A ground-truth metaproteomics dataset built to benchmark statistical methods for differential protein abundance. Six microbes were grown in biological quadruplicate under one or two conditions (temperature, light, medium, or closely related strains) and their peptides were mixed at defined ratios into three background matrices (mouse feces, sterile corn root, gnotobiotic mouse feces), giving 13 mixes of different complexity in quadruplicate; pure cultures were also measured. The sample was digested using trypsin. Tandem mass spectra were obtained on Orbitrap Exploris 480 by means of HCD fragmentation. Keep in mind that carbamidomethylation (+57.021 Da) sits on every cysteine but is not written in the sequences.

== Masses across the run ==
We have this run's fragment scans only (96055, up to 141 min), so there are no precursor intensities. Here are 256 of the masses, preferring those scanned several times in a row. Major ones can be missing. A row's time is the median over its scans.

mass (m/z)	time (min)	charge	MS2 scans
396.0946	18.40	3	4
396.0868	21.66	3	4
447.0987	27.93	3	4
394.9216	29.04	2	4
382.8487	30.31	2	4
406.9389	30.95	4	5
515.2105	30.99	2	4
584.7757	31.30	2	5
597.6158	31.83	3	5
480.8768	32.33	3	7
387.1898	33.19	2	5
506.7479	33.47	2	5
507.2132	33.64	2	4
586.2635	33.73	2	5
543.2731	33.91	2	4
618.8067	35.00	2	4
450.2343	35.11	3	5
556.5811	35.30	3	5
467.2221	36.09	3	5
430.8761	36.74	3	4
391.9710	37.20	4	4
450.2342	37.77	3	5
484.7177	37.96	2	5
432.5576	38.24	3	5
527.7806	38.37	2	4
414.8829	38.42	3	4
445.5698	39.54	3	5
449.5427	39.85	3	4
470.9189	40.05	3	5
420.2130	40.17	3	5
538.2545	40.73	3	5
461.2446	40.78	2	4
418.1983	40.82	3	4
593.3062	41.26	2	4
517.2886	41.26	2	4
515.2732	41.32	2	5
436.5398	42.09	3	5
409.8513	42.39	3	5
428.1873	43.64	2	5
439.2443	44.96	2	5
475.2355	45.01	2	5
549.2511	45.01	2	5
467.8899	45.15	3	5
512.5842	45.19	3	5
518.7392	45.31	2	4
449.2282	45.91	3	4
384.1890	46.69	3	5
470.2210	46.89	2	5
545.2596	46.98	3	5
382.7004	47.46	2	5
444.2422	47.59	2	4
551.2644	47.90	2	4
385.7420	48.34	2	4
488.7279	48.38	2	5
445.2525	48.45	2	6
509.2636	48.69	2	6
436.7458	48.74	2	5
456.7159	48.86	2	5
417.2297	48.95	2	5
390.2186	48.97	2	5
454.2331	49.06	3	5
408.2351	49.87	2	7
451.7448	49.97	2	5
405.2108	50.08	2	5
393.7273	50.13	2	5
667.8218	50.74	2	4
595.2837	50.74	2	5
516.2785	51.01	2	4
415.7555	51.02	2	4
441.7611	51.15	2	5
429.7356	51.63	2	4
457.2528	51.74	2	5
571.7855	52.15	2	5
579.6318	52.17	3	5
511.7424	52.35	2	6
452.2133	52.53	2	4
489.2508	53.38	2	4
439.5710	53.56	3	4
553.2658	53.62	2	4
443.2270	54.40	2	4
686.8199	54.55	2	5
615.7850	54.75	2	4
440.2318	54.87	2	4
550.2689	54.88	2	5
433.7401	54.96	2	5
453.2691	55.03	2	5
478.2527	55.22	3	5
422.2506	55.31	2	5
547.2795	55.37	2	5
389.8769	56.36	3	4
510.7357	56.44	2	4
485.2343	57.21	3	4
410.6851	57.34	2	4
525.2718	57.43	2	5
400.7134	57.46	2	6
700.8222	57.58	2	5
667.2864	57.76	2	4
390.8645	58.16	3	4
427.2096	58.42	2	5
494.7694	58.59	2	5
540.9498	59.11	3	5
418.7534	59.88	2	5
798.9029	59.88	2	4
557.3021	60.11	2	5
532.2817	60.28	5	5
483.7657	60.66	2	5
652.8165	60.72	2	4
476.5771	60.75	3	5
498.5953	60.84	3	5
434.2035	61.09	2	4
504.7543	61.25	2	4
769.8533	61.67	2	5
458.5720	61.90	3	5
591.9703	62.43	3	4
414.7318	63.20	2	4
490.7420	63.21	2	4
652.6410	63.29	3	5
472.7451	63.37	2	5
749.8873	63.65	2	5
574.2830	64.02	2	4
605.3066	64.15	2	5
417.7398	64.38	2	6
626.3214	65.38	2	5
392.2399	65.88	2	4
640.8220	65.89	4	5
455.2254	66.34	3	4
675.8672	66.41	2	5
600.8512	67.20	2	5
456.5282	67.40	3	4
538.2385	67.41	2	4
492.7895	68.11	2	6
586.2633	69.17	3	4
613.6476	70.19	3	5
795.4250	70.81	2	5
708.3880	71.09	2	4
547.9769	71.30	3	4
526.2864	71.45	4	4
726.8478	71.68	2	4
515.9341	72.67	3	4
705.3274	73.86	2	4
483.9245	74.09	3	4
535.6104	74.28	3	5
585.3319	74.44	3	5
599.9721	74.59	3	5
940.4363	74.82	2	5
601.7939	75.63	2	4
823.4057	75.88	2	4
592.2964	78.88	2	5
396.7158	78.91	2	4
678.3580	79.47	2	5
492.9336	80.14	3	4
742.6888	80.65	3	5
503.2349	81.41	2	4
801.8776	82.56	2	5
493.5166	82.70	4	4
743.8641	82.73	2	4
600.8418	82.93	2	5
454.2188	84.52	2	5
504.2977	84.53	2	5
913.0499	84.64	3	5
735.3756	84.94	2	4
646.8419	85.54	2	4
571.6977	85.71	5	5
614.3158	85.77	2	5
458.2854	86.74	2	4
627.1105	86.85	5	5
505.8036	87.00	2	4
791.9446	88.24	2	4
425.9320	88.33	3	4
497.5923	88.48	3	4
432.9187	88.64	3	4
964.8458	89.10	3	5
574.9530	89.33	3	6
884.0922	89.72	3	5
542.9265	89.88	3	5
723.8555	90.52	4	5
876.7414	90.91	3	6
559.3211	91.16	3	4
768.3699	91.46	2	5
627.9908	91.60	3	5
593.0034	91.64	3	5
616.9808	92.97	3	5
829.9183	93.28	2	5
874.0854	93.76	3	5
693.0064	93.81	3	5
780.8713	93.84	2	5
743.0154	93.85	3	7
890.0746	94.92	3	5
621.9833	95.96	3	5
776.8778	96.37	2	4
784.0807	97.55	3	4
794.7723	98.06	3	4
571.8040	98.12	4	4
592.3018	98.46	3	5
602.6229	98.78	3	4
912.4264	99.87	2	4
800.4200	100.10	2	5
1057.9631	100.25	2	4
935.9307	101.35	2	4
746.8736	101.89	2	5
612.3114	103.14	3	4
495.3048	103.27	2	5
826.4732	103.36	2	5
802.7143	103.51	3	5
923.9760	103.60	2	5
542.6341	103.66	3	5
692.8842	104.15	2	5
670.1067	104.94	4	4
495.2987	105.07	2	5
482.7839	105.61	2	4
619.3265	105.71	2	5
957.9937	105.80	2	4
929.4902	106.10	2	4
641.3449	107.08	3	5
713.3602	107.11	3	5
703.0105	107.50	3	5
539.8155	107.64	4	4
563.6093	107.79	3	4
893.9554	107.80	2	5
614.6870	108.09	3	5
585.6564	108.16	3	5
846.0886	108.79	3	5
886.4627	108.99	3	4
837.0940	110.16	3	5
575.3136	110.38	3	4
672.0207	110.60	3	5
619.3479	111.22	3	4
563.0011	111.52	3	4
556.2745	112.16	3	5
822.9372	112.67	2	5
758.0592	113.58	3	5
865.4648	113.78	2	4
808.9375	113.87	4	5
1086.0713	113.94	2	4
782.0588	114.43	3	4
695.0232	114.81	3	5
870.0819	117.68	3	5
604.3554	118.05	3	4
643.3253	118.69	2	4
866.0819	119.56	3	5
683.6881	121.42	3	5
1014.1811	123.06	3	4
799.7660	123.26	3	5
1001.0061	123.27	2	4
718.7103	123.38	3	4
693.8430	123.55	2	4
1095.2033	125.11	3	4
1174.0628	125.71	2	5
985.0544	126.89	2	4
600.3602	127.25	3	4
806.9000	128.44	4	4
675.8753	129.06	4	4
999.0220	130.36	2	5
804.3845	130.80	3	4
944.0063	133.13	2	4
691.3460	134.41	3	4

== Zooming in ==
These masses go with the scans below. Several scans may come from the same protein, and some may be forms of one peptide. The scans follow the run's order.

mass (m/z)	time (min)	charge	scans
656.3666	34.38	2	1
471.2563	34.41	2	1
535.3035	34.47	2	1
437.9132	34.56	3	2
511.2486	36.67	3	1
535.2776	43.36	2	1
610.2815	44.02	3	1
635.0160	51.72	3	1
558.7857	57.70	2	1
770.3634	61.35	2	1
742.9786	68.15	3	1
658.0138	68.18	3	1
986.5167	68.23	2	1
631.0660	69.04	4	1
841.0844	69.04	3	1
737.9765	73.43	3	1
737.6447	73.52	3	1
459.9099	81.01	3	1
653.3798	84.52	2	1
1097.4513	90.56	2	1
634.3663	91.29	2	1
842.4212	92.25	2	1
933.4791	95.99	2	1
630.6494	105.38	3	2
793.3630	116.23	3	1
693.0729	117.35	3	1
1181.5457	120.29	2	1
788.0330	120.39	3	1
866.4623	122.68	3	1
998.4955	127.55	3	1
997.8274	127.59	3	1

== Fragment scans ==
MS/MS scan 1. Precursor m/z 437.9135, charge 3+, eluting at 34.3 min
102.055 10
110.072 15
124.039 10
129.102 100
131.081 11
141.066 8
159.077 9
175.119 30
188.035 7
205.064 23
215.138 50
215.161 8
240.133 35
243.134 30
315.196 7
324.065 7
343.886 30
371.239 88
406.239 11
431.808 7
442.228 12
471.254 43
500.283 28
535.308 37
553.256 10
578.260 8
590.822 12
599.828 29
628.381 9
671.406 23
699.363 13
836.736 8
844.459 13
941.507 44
Interpretation: LEKPSEKEPVR (prob. 99%)
Assigned peaks:
y1	175.119
y3	371.239
y4	500.283
y5	628.381
y7	844.459
y9^2	535.308
y10^2	599.828
b2	243.134
b8	941.507
b8^2	471.254
y10-H2O^2	590.822
a2	215.138
EKPS internal	442.228
immonium E	102.055

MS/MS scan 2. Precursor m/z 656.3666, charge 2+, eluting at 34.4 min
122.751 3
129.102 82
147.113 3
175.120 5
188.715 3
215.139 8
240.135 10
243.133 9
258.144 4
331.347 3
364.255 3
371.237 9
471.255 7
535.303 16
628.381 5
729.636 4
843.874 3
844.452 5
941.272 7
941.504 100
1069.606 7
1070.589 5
The same neutral mass as scan 1, at another charge and at about the same time. Shared peaks include that scan's b2, b8, b8^2, y1, y3, y5, y7 and y9^2.
Interpretation: LEKPSEKEPVR (prob. 99%)
Assigned peaks:
y1	175.120
y3	371.237
y5	628.381
y7	844.452
y9	1069.606
y9^2	535.303
b2	243.133
b8	941.504
b8^2	471.255
a2	215.139
EK-H2O internal	240.135
EK internal	258.144

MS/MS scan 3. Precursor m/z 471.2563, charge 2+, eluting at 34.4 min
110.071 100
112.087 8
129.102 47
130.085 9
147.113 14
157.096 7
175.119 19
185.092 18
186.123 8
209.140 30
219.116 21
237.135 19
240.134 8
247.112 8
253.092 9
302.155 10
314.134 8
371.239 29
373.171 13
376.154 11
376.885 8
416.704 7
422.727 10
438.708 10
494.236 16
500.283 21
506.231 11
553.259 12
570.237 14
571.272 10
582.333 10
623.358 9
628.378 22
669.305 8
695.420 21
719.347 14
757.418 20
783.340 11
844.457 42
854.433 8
Against scan 2, this peptide measures about 370.22 Da lighter. Recurring here: scan 2's y1, y3, y5 and y7. Moved by the same mass: scan 2's b8 to 571.272 (b5 here).
Interpretation: PSEKEPVR (prob. 99%)
Assigned peaks:
y1	175.119
y3	371.239
y4	500.283
y5	628.378
y6	757.418
y7	844.457
y7^2	422.727
b2	185.092
b3	314.134
b5	571.272
b5-H2O	553.259
a2	157.096
immonium R-NH3	112.087

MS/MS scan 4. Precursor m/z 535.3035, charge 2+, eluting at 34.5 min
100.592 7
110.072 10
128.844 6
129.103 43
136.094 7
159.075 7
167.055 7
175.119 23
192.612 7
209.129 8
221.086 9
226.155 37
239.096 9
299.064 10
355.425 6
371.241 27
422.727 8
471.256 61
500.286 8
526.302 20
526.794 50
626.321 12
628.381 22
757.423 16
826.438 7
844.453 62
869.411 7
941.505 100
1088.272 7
Compared with scan 3, this peptide measures about 128.09 Da heavier. Shared peaks include scan 3's y1, y3, y4, y5, y6, y7 and y7^2.
Interpretation: KPSEKEPVR (prob. 99%)
Assigned peaks:
y1	175.119
y3	371.241
y4	500.286
y5	628.381
y6	757.423
y7	844.453
y7^2	422.727
y8	941.505
y8^2	471.256
b2	226.155
y7-H2O	826.438
b2-NH3	209.129
parent-H2O^2	526.302
parent-NH3^2	526.794

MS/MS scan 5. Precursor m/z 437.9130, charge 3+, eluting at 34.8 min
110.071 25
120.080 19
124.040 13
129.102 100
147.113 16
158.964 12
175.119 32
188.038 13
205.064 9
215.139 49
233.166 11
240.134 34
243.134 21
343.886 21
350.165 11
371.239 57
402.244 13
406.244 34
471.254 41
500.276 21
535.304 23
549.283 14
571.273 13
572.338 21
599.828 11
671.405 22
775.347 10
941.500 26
Same neutral mass as scan 2, in a different charge state and at about the same time. Shared peaks include scan 2's b2, b8, b8^2, y1, y3 and y9^2.
Interpretation: LEKPSEKEPVR (prob. 99%)
Assigned peaks:
y1	175.119
y3	371.239
y4	500.276
y9^2	535.304
y10^2	599.828
b2	243.134
b8	941.500
b8^2	471.254
a2	215.139
PSEKE internal	571.273

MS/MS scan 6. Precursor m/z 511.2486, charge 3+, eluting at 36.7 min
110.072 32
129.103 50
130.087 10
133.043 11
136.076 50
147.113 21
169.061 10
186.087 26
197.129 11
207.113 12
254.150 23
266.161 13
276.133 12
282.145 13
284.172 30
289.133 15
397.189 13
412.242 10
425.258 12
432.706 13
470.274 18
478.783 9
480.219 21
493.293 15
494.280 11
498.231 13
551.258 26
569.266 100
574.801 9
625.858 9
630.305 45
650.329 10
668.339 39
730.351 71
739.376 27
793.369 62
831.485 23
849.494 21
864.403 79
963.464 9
Interpretation: HGTTTAVAYCSVHK (prob. 99%)
Assigned peaks:
y1	147.113
y2	284.172
y4	470.274
y5	630.305
y6	793.369
y7	864.403
y7^2	432.706
y8	963.464
b4	397.189
b5	498.231
b6	569.266
b7	668.339
b8	739.376
y1-H2O	129.103
y1-NH3	130.087
y2-H2O	266.161
b5-H2O	480.219
b6-H2O	551.258
b6-H2O^2	276.133
b7-H2O	650.329
immonium H	110.072
immonium C(cam)	133.043
immonium Y	136.076

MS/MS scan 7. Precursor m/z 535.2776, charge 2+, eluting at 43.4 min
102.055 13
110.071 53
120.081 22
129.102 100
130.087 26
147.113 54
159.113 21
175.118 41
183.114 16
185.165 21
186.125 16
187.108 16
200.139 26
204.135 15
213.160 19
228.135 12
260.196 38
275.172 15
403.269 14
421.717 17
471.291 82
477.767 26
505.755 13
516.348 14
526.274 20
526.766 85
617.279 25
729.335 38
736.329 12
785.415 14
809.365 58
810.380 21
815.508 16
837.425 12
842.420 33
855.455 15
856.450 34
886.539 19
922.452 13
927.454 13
Interpretation: QVISDWHGK (prob. 60%)
Assigned peaks:
y1	147.113
y2	204.135
y6	729.335
y7	842.420
y7^2	421.717
b2	228.135
y1-H2O	129.102
y1-NH3	130.087
y2-H2O	186.125
y2-NH3	187.108
a2	200.139
parent-H2O^2	526.274
parent-NH3^2	526.766
immonium H	110.071

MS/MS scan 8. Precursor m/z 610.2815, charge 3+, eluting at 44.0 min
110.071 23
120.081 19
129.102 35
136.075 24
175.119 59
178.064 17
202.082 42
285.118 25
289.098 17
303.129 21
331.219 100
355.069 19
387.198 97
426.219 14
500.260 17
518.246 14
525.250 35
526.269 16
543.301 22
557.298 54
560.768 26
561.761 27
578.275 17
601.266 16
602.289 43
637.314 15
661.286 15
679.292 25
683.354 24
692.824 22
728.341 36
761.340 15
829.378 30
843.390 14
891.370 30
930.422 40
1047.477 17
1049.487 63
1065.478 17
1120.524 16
Interpretation: SNTAATYAPEWHHSTR (prob. 99%)
Assigned peaks:
y1	175.119
y4	500.260
y5	637.314
y8	1049.487
y8^2	525.250
y9	1120.524
y9^2	560.768
y11^2	692.824
y12^2	728.341
b2	202.082
b3	303.129
b3-H2O	285.118
immonium H	110.071
immonium Y	136.075

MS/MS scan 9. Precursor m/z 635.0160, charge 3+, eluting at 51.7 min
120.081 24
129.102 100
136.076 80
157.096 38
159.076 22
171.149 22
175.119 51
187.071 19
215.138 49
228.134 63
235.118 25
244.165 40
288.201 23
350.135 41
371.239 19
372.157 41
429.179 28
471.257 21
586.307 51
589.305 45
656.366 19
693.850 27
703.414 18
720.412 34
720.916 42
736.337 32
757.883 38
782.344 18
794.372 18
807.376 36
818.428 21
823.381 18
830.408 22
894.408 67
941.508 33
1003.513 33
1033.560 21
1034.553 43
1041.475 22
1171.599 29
Interpretation: DAYLKLEKPSEKEPVR at M+1 (prob. 90%)
Assigned peaks:
y1	175.119
y3	371.239
y8	941.508
y8^2	471.257
y11^2	656.366
y12^2	720.412
b2	187.071
b3	350.135
b13-NH3^2	757.883
a2	159.076
immonium Y	136.076
y12^2+i	720.916

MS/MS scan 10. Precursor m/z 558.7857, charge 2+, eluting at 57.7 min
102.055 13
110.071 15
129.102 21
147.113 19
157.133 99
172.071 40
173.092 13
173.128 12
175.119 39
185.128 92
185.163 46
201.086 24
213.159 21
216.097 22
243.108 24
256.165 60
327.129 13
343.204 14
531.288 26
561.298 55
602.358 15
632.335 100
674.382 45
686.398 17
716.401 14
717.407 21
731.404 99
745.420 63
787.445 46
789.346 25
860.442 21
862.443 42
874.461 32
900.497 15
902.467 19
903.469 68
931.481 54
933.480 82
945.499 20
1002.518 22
Interpretation: GNAEALSLADR (prob. 99%)
Assigned peaks:
y1	175.119
y5	561.298
y6	674.382
y7	745.420
y8	874.461
y9	945.499
b2	172.071
b3	243.108
immonium E	102.055
Another precursor seems to contribute: AIAMVTSTPAR (2+, m/z 559.31): b2 185.128, b3 256.165, y5 531.288, y6 632.335, y7 731.404, y8 862.443, y9 933.480

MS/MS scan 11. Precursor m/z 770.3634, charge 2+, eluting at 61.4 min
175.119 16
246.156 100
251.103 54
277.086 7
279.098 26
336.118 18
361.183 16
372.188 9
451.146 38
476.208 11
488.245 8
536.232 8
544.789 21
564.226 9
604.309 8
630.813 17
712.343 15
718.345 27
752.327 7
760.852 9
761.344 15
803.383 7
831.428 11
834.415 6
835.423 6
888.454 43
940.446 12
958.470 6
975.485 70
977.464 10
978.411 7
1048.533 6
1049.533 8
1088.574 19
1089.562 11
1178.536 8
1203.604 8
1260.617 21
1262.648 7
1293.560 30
Interpretation: no confident match
Some peaks fit a peptide that may have been co-isolated: DYGDLSGLNKDDAR (2+, m/z 769.85): y1 175.119, y2 246.156, b2 279.098, b3 336.118, y3 361.183, b4 451.146, y4 476.208, b5 564.226, y5 604.309, y6 718.345, y7 831.428, y8 888.454, y9 975.485, y10 1088.574, b11 1178.536, y11 1203.604, y12 1260.617, b12 1293.560

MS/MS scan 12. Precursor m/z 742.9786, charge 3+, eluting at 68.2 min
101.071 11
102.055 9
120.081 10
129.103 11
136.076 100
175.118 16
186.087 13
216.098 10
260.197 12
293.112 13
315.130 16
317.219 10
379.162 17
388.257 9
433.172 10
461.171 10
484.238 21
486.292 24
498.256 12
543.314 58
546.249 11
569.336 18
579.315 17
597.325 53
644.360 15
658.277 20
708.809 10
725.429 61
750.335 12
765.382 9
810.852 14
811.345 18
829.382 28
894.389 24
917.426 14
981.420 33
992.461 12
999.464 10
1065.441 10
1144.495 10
Interpretation: QGEYEGFSANYSGSGFSHM(+15.99)R (prob. 99%)
Assigned peaks:
y1	175.118
y4	546.249
y6	750.335
y8	894.389
y9	981.420
y10	1144.495
y13^2	708.809
y15^2	810.852
b2	186.087
b3	315.130
y9-CH4SO	917.426
b4-NH3	461.171
a1	101.071
SGFS internal	379.162
immonium E	102.055
immonium F	120.081
immonium Y	136.076

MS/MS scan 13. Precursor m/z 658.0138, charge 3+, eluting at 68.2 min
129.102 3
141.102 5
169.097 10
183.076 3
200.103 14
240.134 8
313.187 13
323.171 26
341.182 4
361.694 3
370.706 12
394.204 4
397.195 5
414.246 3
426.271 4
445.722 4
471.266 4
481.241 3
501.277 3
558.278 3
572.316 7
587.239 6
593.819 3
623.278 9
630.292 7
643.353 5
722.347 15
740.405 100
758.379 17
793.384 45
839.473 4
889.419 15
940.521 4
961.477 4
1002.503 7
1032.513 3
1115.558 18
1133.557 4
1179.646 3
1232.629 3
Interpretation: HADEGIVAPAATVPATGAPAR (prob. 99%)
Assigned peaks:
y4	414.246
y5	471.266
y6	572.316
y7	643.353
y8	740.405
y8^2	370.706
y9	839.473
y10	940.521
y13	1179.646
b6	623.278
b7	722.347
b8	793.384
b8^2	397.195
b9^2	445.722
b10	961.477
b10^2	481.241
b11	1032.513
b12	1133.557
b13	1232.629
b12-H2O	1115.558
b12-H2O^2	558.278
AP-CO internal	141.102
AP internal	169.097
APA internal	240.134
PAAT internal	341.182
Another precursor seems to contribute: AQLLMGAESPAAR (2+, m/z 657.85): b2 200.103, b3 313.187, b4 426.271, y5 501.277, y8 758.379, y9 889.419, y10 1002.503

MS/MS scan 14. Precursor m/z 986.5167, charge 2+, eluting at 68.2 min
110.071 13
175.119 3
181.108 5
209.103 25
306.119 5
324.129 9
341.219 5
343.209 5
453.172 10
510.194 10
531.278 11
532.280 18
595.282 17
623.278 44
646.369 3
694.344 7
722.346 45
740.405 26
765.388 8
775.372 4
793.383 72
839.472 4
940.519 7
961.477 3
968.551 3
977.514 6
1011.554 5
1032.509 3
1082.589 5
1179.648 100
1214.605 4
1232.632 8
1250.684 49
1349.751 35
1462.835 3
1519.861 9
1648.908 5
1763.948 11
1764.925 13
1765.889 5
Same neutral mass as scan 13, in a different charge state and at about the same time. Recurring here: scan 13's b8, b10, b11, b13, y8, y9, y10 and y13.
Interpretation: HADEGIVAPAATVPATGAPAR (prob. 99%)
Assigned peaks:
y1	175.119
y3	343.209
y8	740.405
y9	839.472
y10	940.519
y11	1011.554
y12	1082.589
y13	1179.648
y14	1250.684
y15	1349.751
y16	1462.835
y17	1519.861
y18	1648.908
b2	209.103
b3	324.129
b4	453.172
b5	510.194
b6	623.278
b7	722.346
b8	793.383
b10	961.477
b11	1032.509
b13	1232.632
b3-H2O	306.119
b8-H2O	775.372
b13-H2O	1214.605
a2	181.108
a6	595.282
a8	765.388
parent-H2O^2	977.514
GIVA internal	341.219
immonium H	110.071

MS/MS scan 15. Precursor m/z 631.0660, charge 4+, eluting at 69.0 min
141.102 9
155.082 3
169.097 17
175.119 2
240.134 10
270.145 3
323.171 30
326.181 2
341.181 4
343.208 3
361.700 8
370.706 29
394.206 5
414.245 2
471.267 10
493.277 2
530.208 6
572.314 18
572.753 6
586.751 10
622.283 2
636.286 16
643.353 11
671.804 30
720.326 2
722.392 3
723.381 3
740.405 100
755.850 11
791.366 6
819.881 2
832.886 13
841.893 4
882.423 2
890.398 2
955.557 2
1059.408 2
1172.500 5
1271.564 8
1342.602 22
Against scan 13, the neutral mass is about 549.22 Da heavier. Shared peaks include scan 13's y4, y5, y6, y7, y8 and y8^2. Moved by the same mass, divided by the ion's charge: that scan's b6 to 1172.500 (b10 here), b7 to 1271.564 (b11 here), b8 to 1342.602 (b12 here), b8^2 to 671.804 (b12^2 here), b9^2 to 720.326 (b13^2 here).
Interpretation: YDDRHADEGIVAPAATVPATGAPAR (prob. 99%)
Assigned peaks:
y1	175.119
y3	343.208
y4	414.245
y5	471.267
y6	572.314
y7	643.353
y8	740.405
y8^2	370.706
b9	1059.408
b9^2	530.208
b10	1172.500
b10^2	586.751
b11	1271.564
b11^2	636.286
b12	1342.602
b12^2	671.804
b13^2	720.326
b14^2	755.850
b15^2	791.366
b16^2	841.893
y3-NH3	326.181
y8-H2O	722.392
y8-NH3	723.381
y8-H2O^2	361.700
b16-H2O^2	832.886
b17-H2O^2	882.423
AP-CO internal	141.102
AP internal	169.097
APA internal	240.134
PAT internal	270.145
PAAT internal	341.181

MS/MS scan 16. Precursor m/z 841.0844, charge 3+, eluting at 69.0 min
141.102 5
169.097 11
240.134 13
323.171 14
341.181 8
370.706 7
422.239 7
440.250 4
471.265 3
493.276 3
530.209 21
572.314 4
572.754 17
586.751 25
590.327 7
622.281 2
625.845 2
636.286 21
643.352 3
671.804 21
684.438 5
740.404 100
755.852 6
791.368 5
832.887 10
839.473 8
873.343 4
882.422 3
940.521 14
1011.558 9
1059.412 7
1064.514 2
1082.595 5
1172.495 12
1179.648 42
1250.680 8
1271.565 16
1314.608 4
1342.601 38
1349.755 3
Same neutral mass as scan 15, in a different charge state and at about the same time. Recurring here: that scan's b12^2, b14^2, b15^2, y5, y6, y7, y8 and y8^2.
Interpretation: YDDRHADEGIVAPAATVPATGAPAR (prob. 99%)
Assigned peaks:
y5	471.265
y6	572.314
y7	643.352
y8	740.404
y8^2	370.706
y9	839.473
y10	940.521
y11	1011.558
y12	1082.595
y13	1179.648
y13^2	590.327
y14	1250.680
y14^2	625.845
y15	1349.755
b7	873.343
b9	1059.412
b9^2	530.209
b10	1172.495
b10^2	586.751
b11	1271.565
b11^2	636.286
b12	1342.601
b12^2	671.804
b14^2	755.852
b15^2	791.368
b16-H2O^2	832.887
b17-H2O^2	882.422
a12	1314.608
AP-CO internal	141.102
AP internal	169.097
APA internal	240.134
PAAT internal	341.181
PAATV internal	440.250

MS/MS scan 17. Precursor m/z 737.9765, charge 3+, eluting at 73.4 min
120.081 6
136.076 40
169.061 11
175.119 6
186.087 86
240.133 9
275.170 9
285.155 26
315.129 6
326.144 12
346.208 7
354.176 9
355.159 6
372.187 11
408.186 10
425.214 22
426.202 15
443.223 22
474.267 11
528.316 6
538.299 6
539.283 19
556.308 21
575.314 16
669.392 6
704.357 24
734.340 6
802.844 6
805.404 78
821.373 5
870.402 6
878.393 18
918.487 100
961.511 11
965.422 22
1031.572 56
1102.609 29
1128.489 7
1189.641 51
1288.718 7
Interpretation: QGEYEGFSANYSGSGFSHMR at M+1 (prob. 70%); EGEYEGFSANYSGSGFSHMR (prob. 20%)
Assigned peaks under the best match:
y1	175.119
y3	443.223
y6	734.340
y7	821.373
y8	878.393
y9	965.422
y10	1128.489
y15^2	802.844
b2	186.087
b3	315.129
b2-NH3	169.061
immonium F	120.081
immonium Y	136.076
Another precursor seems to contribute: ANVSAIITETGAAGAK (2+, m/z 737.40): y3 275.170, b3 285.155, y4 346.208, b4 372.187, y6 474.267, b6 556.308, y7 575.314, b7 669.392, y8 704.357, y9 805.404, y10 918.487, y11 1031.572, y12 1102.609, y13 1189.641, y14 1288.718

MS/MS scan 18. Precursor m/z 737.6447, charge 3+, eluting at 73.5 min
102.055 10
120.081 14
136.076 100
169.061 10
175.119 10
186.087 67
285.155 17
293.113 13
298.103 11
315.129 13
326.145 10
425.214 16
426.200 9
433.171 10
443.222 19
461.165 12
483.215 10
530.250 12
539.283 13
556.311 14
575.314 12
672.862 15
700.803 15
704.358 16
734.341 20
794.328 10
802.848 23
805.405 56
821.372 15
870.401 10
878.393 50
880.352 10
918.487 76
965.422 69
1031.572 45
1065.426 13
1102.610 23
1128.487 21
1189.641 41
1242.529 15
Against scan 12, this peptide measures about 16.00 Da lighter. Shared peaks include scan 12's b2, b3 and y1. Moved by the same mass: that scan's y4 to 530.250, y6 to 734.341, y8 to 878.393, y9 to 965.422, y10 to 1128.487.
Interpretation: QGEYEGFSANYSGSGFSHMR (prob. 99%)
Assigned peaks:
y1	175.119
y3	443.222
y4	530.250
y6	734.341
y7	821.372
y8	878.393
y9	965.422
y9^2	483.215
y10	1128.487
y11	1242.529
y13^2	700.803
y15^2	802.848
b2	186.087
b3	315.129
y15-NH3^2	794.328
b2-NH3	169.061
b3-NH3	298.103
b4-NH3	461.165
b8-H2O	880.352
b10-H2O	1065.426
EY internal	293.113
immonium E	102.055
immonium F	120.081
immonium Y	136.076
Another precursor seems to contribute: ANVSAIITETGAAGAK (2+, m/z 737.40): b3 285.155, b6 556.311, y7 575.314, y8 704.358, y9 805.405, y10 918.487, y11 1031.572, y12 1102.610, y13 1189.641

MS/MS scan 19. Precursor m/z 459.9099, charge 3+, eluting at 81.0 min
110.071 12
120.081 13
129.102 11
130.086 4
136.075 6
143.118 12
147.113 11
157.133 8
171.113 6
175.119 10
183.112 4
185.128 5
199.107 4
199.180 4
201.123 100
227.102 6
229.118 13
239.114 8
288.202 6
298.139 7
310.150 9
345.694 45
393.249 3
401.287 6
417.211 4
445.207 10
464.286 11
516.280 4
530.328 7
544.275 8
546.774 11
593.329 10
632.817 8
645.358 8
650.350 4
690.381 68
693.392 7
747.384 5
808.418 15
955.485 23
Interpretation: IATHFYDELIR (prob. 99%)
Assigned peaks:
y1	175.119
y2	288.202
y3	401.287
y4	530.328
y5	645.358
y6	808.418
y7	955.485
y8^2	546.774
y10^2	632.817
b2	185.128
a2	157.133
ATH internal	310.150
immonium H	110.071
immonium F	120.081
immonium Y	136.075

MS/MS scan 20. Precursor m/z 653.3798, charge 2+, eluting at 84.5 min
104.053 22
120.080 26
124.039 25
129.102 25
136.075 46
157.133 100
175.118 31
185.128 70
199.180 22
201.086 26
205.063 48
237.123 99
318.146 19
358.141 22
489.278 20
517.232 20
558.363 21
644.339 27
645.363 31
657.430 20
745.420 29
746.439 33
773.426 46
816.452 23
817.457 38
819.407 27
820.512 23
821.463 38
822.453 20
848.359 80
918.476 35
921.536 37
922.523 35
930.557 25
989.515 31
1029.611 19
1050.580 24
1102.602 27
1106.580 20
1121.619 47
Interpretation: AIAETYVAGVALK (prob. 90%)
Assigned peaks:
y6	558.363
y7	657.430
y9	921.536
y10	1050.580
y11	1121.619
b2	185.128
y1-H2O	129.102
a2	157.133
immonium Y	136.075

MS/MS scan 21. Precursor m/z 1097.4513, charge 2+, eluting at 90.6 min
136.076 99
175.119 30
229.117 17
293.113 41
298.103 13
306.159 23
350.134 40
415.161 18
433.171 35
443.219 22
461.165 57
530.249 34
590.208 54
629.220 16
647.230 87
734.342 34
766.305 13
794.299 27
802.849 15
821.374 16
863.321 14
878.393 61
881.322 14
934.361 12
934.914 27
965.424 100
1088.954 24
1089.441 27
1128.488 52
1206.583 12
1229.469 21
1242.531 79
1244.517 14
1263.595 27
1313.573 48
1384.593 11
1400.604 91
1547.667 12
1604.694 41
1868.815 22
Compared with scan 18, the neutral mass is about 17.02 Da lighter. Shared peaks include scan 18's y4, y6, y7, y8, y9, y10, y11 and y15^2. Moved by the same mass: that scan's b3 to 298.103.
Interpretation: (-17.03)-QGEYEGFSANYSGSGFSHMR (prob. 99%)
Assigned peaks:
y1	175.119
y2	306.159
y3	443.219
y4	530.249
y6	734.342
y7	821.374
y8	878.393
y9	965.424
y10	1128.488
y11	1242.531
y12	1313.573
y13	1400.604
y14	1547.667
y15	1604.694
y15^2	802.849
b3	298.103
b4	461.165
b5	590.208
b6	647.230
b7	794.299
b8	881.322
b11	1229.469
b6-H2O	629.220
b8-H2O	863.321
b9-H2O	934.361
a4	433.171
a7	766.305
EY internal	293.113
GEY internal	350.134
immonium Y	136.076

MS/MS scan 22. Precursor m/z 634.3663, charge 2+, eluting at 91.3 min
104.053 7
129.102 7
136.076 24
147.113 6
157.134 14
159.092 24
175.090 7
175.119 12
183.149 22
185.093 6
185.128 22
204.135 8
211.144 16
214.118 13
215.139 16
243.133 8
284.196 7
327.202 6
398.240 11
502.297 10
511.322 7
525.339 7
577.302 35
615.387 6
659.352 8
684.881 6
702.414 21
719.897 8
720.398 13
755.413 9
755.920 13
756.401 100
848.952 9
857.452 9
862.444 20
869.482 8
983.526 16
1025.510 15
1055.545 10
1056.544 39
Interpretation: none found
Some peaks fit a peptide that may have been co-isolated: ELYCSLLVDR (2+, m/z 634.32): y1 175.119, b2 243.133, y4 502.297, y5 615.387, y6 702.414, y7 862.444, y8 1025.510

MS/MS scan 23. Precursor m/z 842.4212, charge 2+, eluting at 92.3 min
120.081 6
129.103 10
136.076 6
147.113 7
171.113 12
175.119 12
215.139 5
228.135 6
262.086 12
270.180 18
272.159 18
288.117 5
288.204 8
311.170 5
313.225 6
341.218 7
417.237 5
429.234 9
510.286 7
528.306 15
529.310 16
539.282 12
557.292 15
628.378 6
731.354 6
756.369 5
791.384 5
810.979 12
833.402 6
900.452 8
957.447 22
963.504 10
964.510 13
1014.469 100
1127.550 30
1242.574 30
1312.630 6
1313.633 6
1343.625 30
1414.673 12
Interpretation: IGVATDIGGGSSYSMLR (prob. 99%)
Assigned peaks:
y1	175.119
y2	288.204
y6	756.369
y9	957.447
y10	1014.469
y11	1127.550
y12	1242.574
y13	1343.625
y14	1414.673
b2	171.113
b3	270.180
b4	341.218
b6	557.292
b6-H2O	539.282
a4	313.225
GVA internal	228.135
VAT internal	272.159
ATD internal	288.117
immonium Y	136.076

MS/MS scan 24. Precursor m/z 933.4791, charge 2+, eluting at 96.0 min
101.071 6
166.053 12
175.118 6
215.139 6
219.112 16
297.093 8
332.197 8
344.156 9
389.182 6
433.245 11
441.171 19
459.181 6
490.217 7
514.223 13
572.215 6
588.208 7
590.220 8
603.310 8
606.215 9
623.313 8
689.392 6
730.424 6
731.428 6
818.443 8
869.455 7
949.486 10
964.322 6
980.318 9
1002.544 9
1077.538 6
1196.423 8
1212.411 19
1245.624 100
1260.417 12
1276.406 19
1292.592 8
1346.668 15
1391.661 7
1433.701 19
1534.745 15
Interpretation: FAITSTPAQMEATSALAR (prob. 99%)
Assigned peaks:
y1	175.118
y7	689.392
y8	818.443
y9	949.486
y10	1077.538
y12	1245.624
y12^2	623.313
y13	1346.668
y14	1433.701
y15	1534.745
b2	219.112
b3	332.197
b4	433.245
b6-H2O	603.310
IT internal	215.139
immonium Q	101.071

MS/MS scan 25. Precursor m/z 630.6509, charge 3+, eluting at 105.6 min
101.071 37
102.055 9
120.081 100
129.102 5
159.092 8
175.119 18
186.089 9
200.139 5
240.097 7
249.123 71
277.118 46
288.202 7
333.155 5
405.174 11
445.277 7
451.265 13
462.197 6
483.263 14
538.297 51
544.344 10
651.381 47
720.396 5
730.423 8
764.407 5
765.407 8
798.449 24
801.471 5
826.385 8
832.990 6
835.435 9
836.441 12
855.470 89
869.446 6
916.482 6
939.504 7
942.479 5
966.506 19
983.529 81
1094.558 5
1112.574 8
Interpretation: FHGLDQAGFDAWVAQVK at M+1 (prob. 90%)
Assigned peaks:
y4	445.277
y5	544.344
y6	730.423
y8	916.482
b8	826.385
y1-H2O	129.102
immonium Q	101.071
immonium F	120.081
immonium W	159.092

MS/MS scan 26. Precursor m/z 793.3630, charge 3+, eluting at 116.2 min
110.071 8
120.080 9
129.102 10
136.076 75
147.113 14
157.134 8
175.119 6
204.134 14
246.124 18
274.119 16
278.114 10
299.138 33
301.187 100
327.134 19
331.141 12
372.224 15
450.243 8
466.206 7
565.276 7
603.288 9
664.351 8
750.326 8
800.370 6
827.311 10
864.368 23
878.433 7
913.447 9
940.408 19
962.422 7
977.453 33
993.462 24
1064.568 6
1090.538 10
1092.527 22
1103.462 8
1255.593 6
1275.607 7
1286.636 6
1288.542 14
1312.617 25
Interpretation: YYAGADADLYNAILNM(+15.99)CAAPGK (prob. 99%)
Assigned peaks:
y1	147.113
y2	204.134
y3	301.187
y4	372.224
y6	603.288
y7	750.326
y8	864.368
y9	977.453
y10	1090.538
y12	1275.607
b2	327.134
b9	940.408
b10	1103.462
b12	1288.542
y1-H2O	129.102
y8-CH4SO	800.370
a2	299.138
YN internal	278.114
immonium Y	136.076
Another precursor seems to contribute: SWGYVDDVVDGFAR (2+, m/z 793.37): y1 175.119, b2 274.119, b3 331.141, y4 450.243, y5 565.276, y8 878.433, y9 993.462, y10 1092.527, y11 1255.593, y12 1312.617

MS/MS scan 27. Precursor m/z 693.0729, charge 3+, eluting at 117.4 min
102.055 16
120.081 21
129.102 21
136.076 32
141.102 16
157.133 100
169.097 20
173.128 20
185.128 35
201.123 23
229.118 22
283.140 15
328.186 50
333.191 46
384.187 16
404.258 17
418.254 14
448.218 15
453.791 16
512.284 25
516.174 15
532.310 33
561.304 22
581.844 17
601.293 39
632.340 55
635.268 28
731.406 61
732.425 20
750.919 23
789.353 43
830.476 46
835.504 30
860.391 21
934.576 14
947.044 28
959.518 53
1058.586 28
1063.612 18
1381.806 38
Interpretation: AIPANTKPLIVEVVALDWK (prob. 99%)
Assigned peaks:
y2	333.191
y3	448.218
y4	561.304
y5	632.340
y6	731.406
y7	830.476
y8	959.518
y9	1058.586
y12	1381.806
y17^2	947.044
b2	185.128
y1-H2O	129.102
a2	157.133
PA-CO internal	141.102
PA internal	169.097
VE-CO internal	201.123
VE internal	229.118
PAN internal	283.140
VEV internal	328.186
PANT internal	384.187
PANTK internal	512.284
immonium E	102.055

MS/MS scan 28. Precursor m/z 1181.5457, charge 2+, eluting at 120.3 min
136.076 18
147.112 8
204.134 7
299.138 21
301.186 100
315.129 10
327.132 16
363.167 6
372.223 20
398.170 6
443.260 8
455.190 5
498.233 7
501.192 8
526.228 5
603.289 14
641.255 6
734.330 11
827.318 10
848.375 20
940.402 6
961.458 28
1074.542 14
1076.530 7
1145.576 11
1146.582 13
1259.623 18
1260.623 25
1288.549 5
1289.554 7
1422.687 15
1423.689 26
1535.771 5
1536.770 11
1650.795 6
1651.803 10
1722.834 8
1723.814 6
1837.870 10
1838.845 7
Compared with scan 26, the neutral mass is about 15.99 Da lighter. Recurring here: scan 26's b2, b9, b12, y1, y2, y3, y4 and y6. Moved by the same mass: scan 26's y7 to 734.330, y8 to 848.375, y9 to 961.458, y10 to 1074.542, y12 to 1259.623.
Interpretation: YYAGADADLYNAILNMCAAPGK (prob. 99%)
Assigned peaks:
y1	147.112
y2	204.134
y3	301.186
y4	372.223
y5	443.260
y6	603.289
y7	734.330
y8	848.375
y9	961.458
y10	1074.542
y11	1145.576
y12	1259.623
y13	1422.687
y14	1535.771
y15	1650.795
b2	327.132
b3	398.170
b4	455.190
b5	526.228
b6	641.255
b8	827.318
b9	940.402
b12	1288.549
a2	299.138
a5	498.233
AGAD internal	315.129
YAGA internal	363.167
immonium Y	136.076
y11+i	1146.582
y12+i	1260.623
b12+i	1289.554
y15+i	1651.803

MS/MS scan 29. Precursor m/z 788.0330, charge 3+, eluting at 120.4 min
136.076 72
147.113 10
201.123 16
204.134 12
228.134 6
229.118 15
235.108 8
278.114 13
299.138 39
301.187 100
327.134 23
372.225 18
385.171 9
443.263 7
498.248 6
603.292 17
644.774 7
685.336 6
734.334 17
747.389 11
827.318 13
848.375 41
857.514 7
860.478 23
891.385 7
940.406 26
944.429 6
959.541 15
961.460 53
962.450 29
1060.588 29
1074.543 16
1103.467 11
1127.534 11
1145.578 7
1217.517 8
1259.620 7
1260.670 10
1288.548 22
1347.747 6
The same neutral mass as scan 28, at another charge and at about the same time. Recurring here: scan 28's y5, y6, y7, y8, y9, y10, y11 and y12.
Interpretation: YYAGADADLYNAILNMCAAPGK (prob. 99%)
Assigned peaks:
y1	147.113
y2	204.134
y3	301.187
y4	372.225
y5	443.263
y6	603.292
y7	734.334
y8	848.375
y9	961.460
y10	1074.543
y11	1145.578
y12	1259.620
b2	327.134
b8	827.318
b9	940.406
b10	1103.467
b11	1217.517
b12	1288.548
y9-NH3	944.429
a2	299.138
DL-CO internal	201.123
LN internal	228.134
DL internal	229.118
YA internal	235.108
YN internal	278.114
immonium Y	136.076

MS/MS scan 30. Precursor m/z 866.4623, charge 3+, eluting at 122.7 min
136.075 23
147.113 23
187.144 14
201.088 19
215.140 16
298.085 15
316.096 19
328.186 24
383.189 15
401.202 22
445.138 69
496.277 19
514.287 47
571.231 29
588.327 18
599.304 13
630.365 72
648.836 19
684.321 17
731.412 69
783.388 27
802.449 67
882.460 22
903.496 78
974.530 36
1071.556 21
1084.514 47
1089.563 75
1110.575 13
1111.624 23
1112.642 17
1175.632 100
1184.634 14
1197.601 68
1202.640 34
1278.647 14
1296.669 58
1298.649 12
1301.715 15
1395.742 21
Interpretation: IGTLEPGTEADLVVLDATATPAMALK (prob. 85%)
Assigned peaks:
y1	147.113
y6	630.365
y7	731.412
y8	802.449
y9	903.496
y10	974.530
y11	1089.563
y12	1202.640
y13	1301.715
b5	514.287
b11	1084.514
b12	1197.601
b13	1296.669
b14	1395.742
y11-H2O	1071.556
y12-H2O	1184.634
b5-H2O	496.277
b13-H2O	1278.647
TL-CO internal	187.144
EA internal	201.088
TL internal	215.140
DLV internal	328.186
GTLE internal	401.202

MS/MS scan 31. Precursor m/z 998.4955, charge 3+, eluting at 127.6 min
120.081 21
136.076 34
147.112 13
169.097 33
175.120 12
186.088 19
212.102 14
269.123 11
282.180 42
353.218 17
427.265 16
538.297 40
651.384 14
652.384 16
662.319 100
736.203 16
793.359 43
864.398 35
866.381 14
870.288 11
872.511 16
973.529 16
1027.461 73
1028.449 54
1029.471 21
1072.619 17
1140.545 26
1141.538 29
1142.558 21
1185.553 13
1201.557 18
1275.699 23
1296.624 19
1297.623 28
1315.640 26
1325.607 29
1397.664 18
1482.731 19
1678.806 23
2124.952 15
Interpretation: ITASSVMNSFYIPALAGQIYAMPGMETK at M+2 (prob. 85%)
Assigned peaks:
y1	147.112
y6	662.319
y7	793.359
y8	864.398
y9	1027.461
y10	1140.545
b11	1201.557
b14	1482.731
y21-H2O^2	1142.558
b12-H2O	1296.624
b12-NH3	1297.623
PA internal	169.097
GQ internal	186.088
IPA internal	282.180
PALA internal	353.218
PALAGQ internal	538.297
immonium F	120.081
immonium Y	136.076

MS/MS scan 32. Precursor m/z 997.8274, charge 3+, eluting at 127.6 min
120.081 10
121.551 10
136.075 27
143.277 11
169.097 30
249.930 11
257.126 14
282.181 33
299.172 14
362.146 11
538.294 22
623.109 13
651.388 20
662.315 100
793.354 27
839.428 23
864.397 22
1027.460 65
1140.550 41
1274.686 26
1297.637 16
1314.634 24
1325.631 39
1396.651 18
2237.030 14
Interpretation: ITASSVMNSFYIPALAGQIYAMPGMETK (prob. 90%)
Assigned peaks:
y6	662.315
y7	793.354
y8	864.397
y9	1027.460
y10	1140.550
y12	1325.631
y13	1396.651
y16^2	839.428
b12	1314.634
b12-NH3	1297.637
PA internal	169.097
AGQ internal	257.126
IPA internal	282.181
GQI internal	299.172
immonium F	120.081
immonium Y	136.075

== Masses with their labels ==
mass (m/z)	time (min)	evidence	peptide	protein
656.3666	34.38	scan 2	LEKPSEKEPVR	cyoAp11
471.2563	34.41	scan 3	PSEKEPVR	cyoAp11
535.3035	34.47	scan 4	KPSEKEPVR	cyoAp11
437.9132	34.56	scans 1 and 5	LEKPSEKEPVR	cyoAp11
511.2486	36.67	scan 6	HGTTTAVAYCSVHK	guaD
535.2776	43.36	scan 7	QVISDWHGK (uncertain)	guaD, if the peptide is right
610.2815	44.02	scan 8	SNTAATYAPEWHHSTR	cyoAp11
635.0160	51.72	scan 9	DAYLKLEKPSEKEPVR at M+1	cyoAp11
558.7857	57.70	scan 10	GNAEALSLADR	guaD
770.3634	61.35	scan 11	no label	-
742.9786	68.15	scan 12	QGEYEGFSANYSGSGFSHM(+15.99)R	cyoAp11
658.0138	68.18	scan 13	HADEGIVAPAATVPATGAPAR	cyoAp11
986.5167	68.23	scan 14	HADEGIVAPAATVPATGAPAR	cyoAp11
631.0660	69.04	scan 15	YDDRHADEGIVAPAATVPATGAPAR	cyoAp11
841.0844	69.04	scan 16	YDDRHADEGIVAPAATVPATGAPAR	cyoAp11
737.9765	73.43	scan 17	QGEYEGFSANYSGSGFSHMR at M+1 (uncertain)	cyoAp11, if the peptide is right
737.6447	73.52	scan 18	QGEYEGFSANYSGSGFSHMR	cyoAp11
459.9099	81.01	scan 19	IATHFYDELIR	guaD
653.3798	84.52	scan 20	AIAETYVAGVALK	guaD
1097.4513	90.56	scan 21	(-17.03)-QGEYEGFSANYSGSGFSHMR	cyoAp11
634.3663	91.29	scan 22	no label	-
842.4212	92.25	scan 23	IGVATDIGGGSSYSMLR	guaD
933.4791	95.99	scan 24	FAITSTPAQMEATSALAR	guaD
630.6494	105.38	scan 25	FHGLDQAGFDAWVAQVK at M+1	cyoAp11
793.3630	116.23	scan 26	YYAGADADLYNAILNM(+15.99)CAAPGK	cyoAp11
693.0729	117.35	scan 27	AIPANTKPLIVEVVALDWK	cyoAp11
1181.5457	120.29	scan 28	YYAGADADLYNAILNMCAAPGK	cyoAp11
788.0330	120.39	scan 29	YYAGADADLYNAILNMCAAPGK	cyoAp11
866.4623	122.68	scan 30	IGTLEPGTEADLVVLDATATPAMALK	guaD
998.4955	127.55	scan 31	ITASSVMNSFYIPALAGQIYAMPGMETK at M+2	cyoAp11
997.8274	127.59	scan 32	ITASSVMNSFYIPALAGQIYAMPGMETK	cyoAp11

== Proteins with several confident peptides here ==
- Scans 1, 2, 3, 4, 5, 8, 9, 12, 13, 14, 15, 16, 18, 21, 25, 26, 27, 28, 29, 31 and 32: 12 peptides of Ubiquinol oxidase polypeptide II (cyoAp11, Q1M6Z5, Rhizobium johnstonii). These scans cover residues 69-84, 125-143, 171-198, 206-225, 228-244, 253-290 and 318-342 of its 394 residues. Scan 17 may belong here too.
- Scans 6, 10, 19, 20, 23, 24 and 30: 7 peptides of Guanine deaminase (guaD, Q1MDB1, Rhizobium johnstonii). These scans cover residues 116-140, 204-221, 318-334, 362-398 and 420-432 of its 436 residues. Scan 7 may belong here too.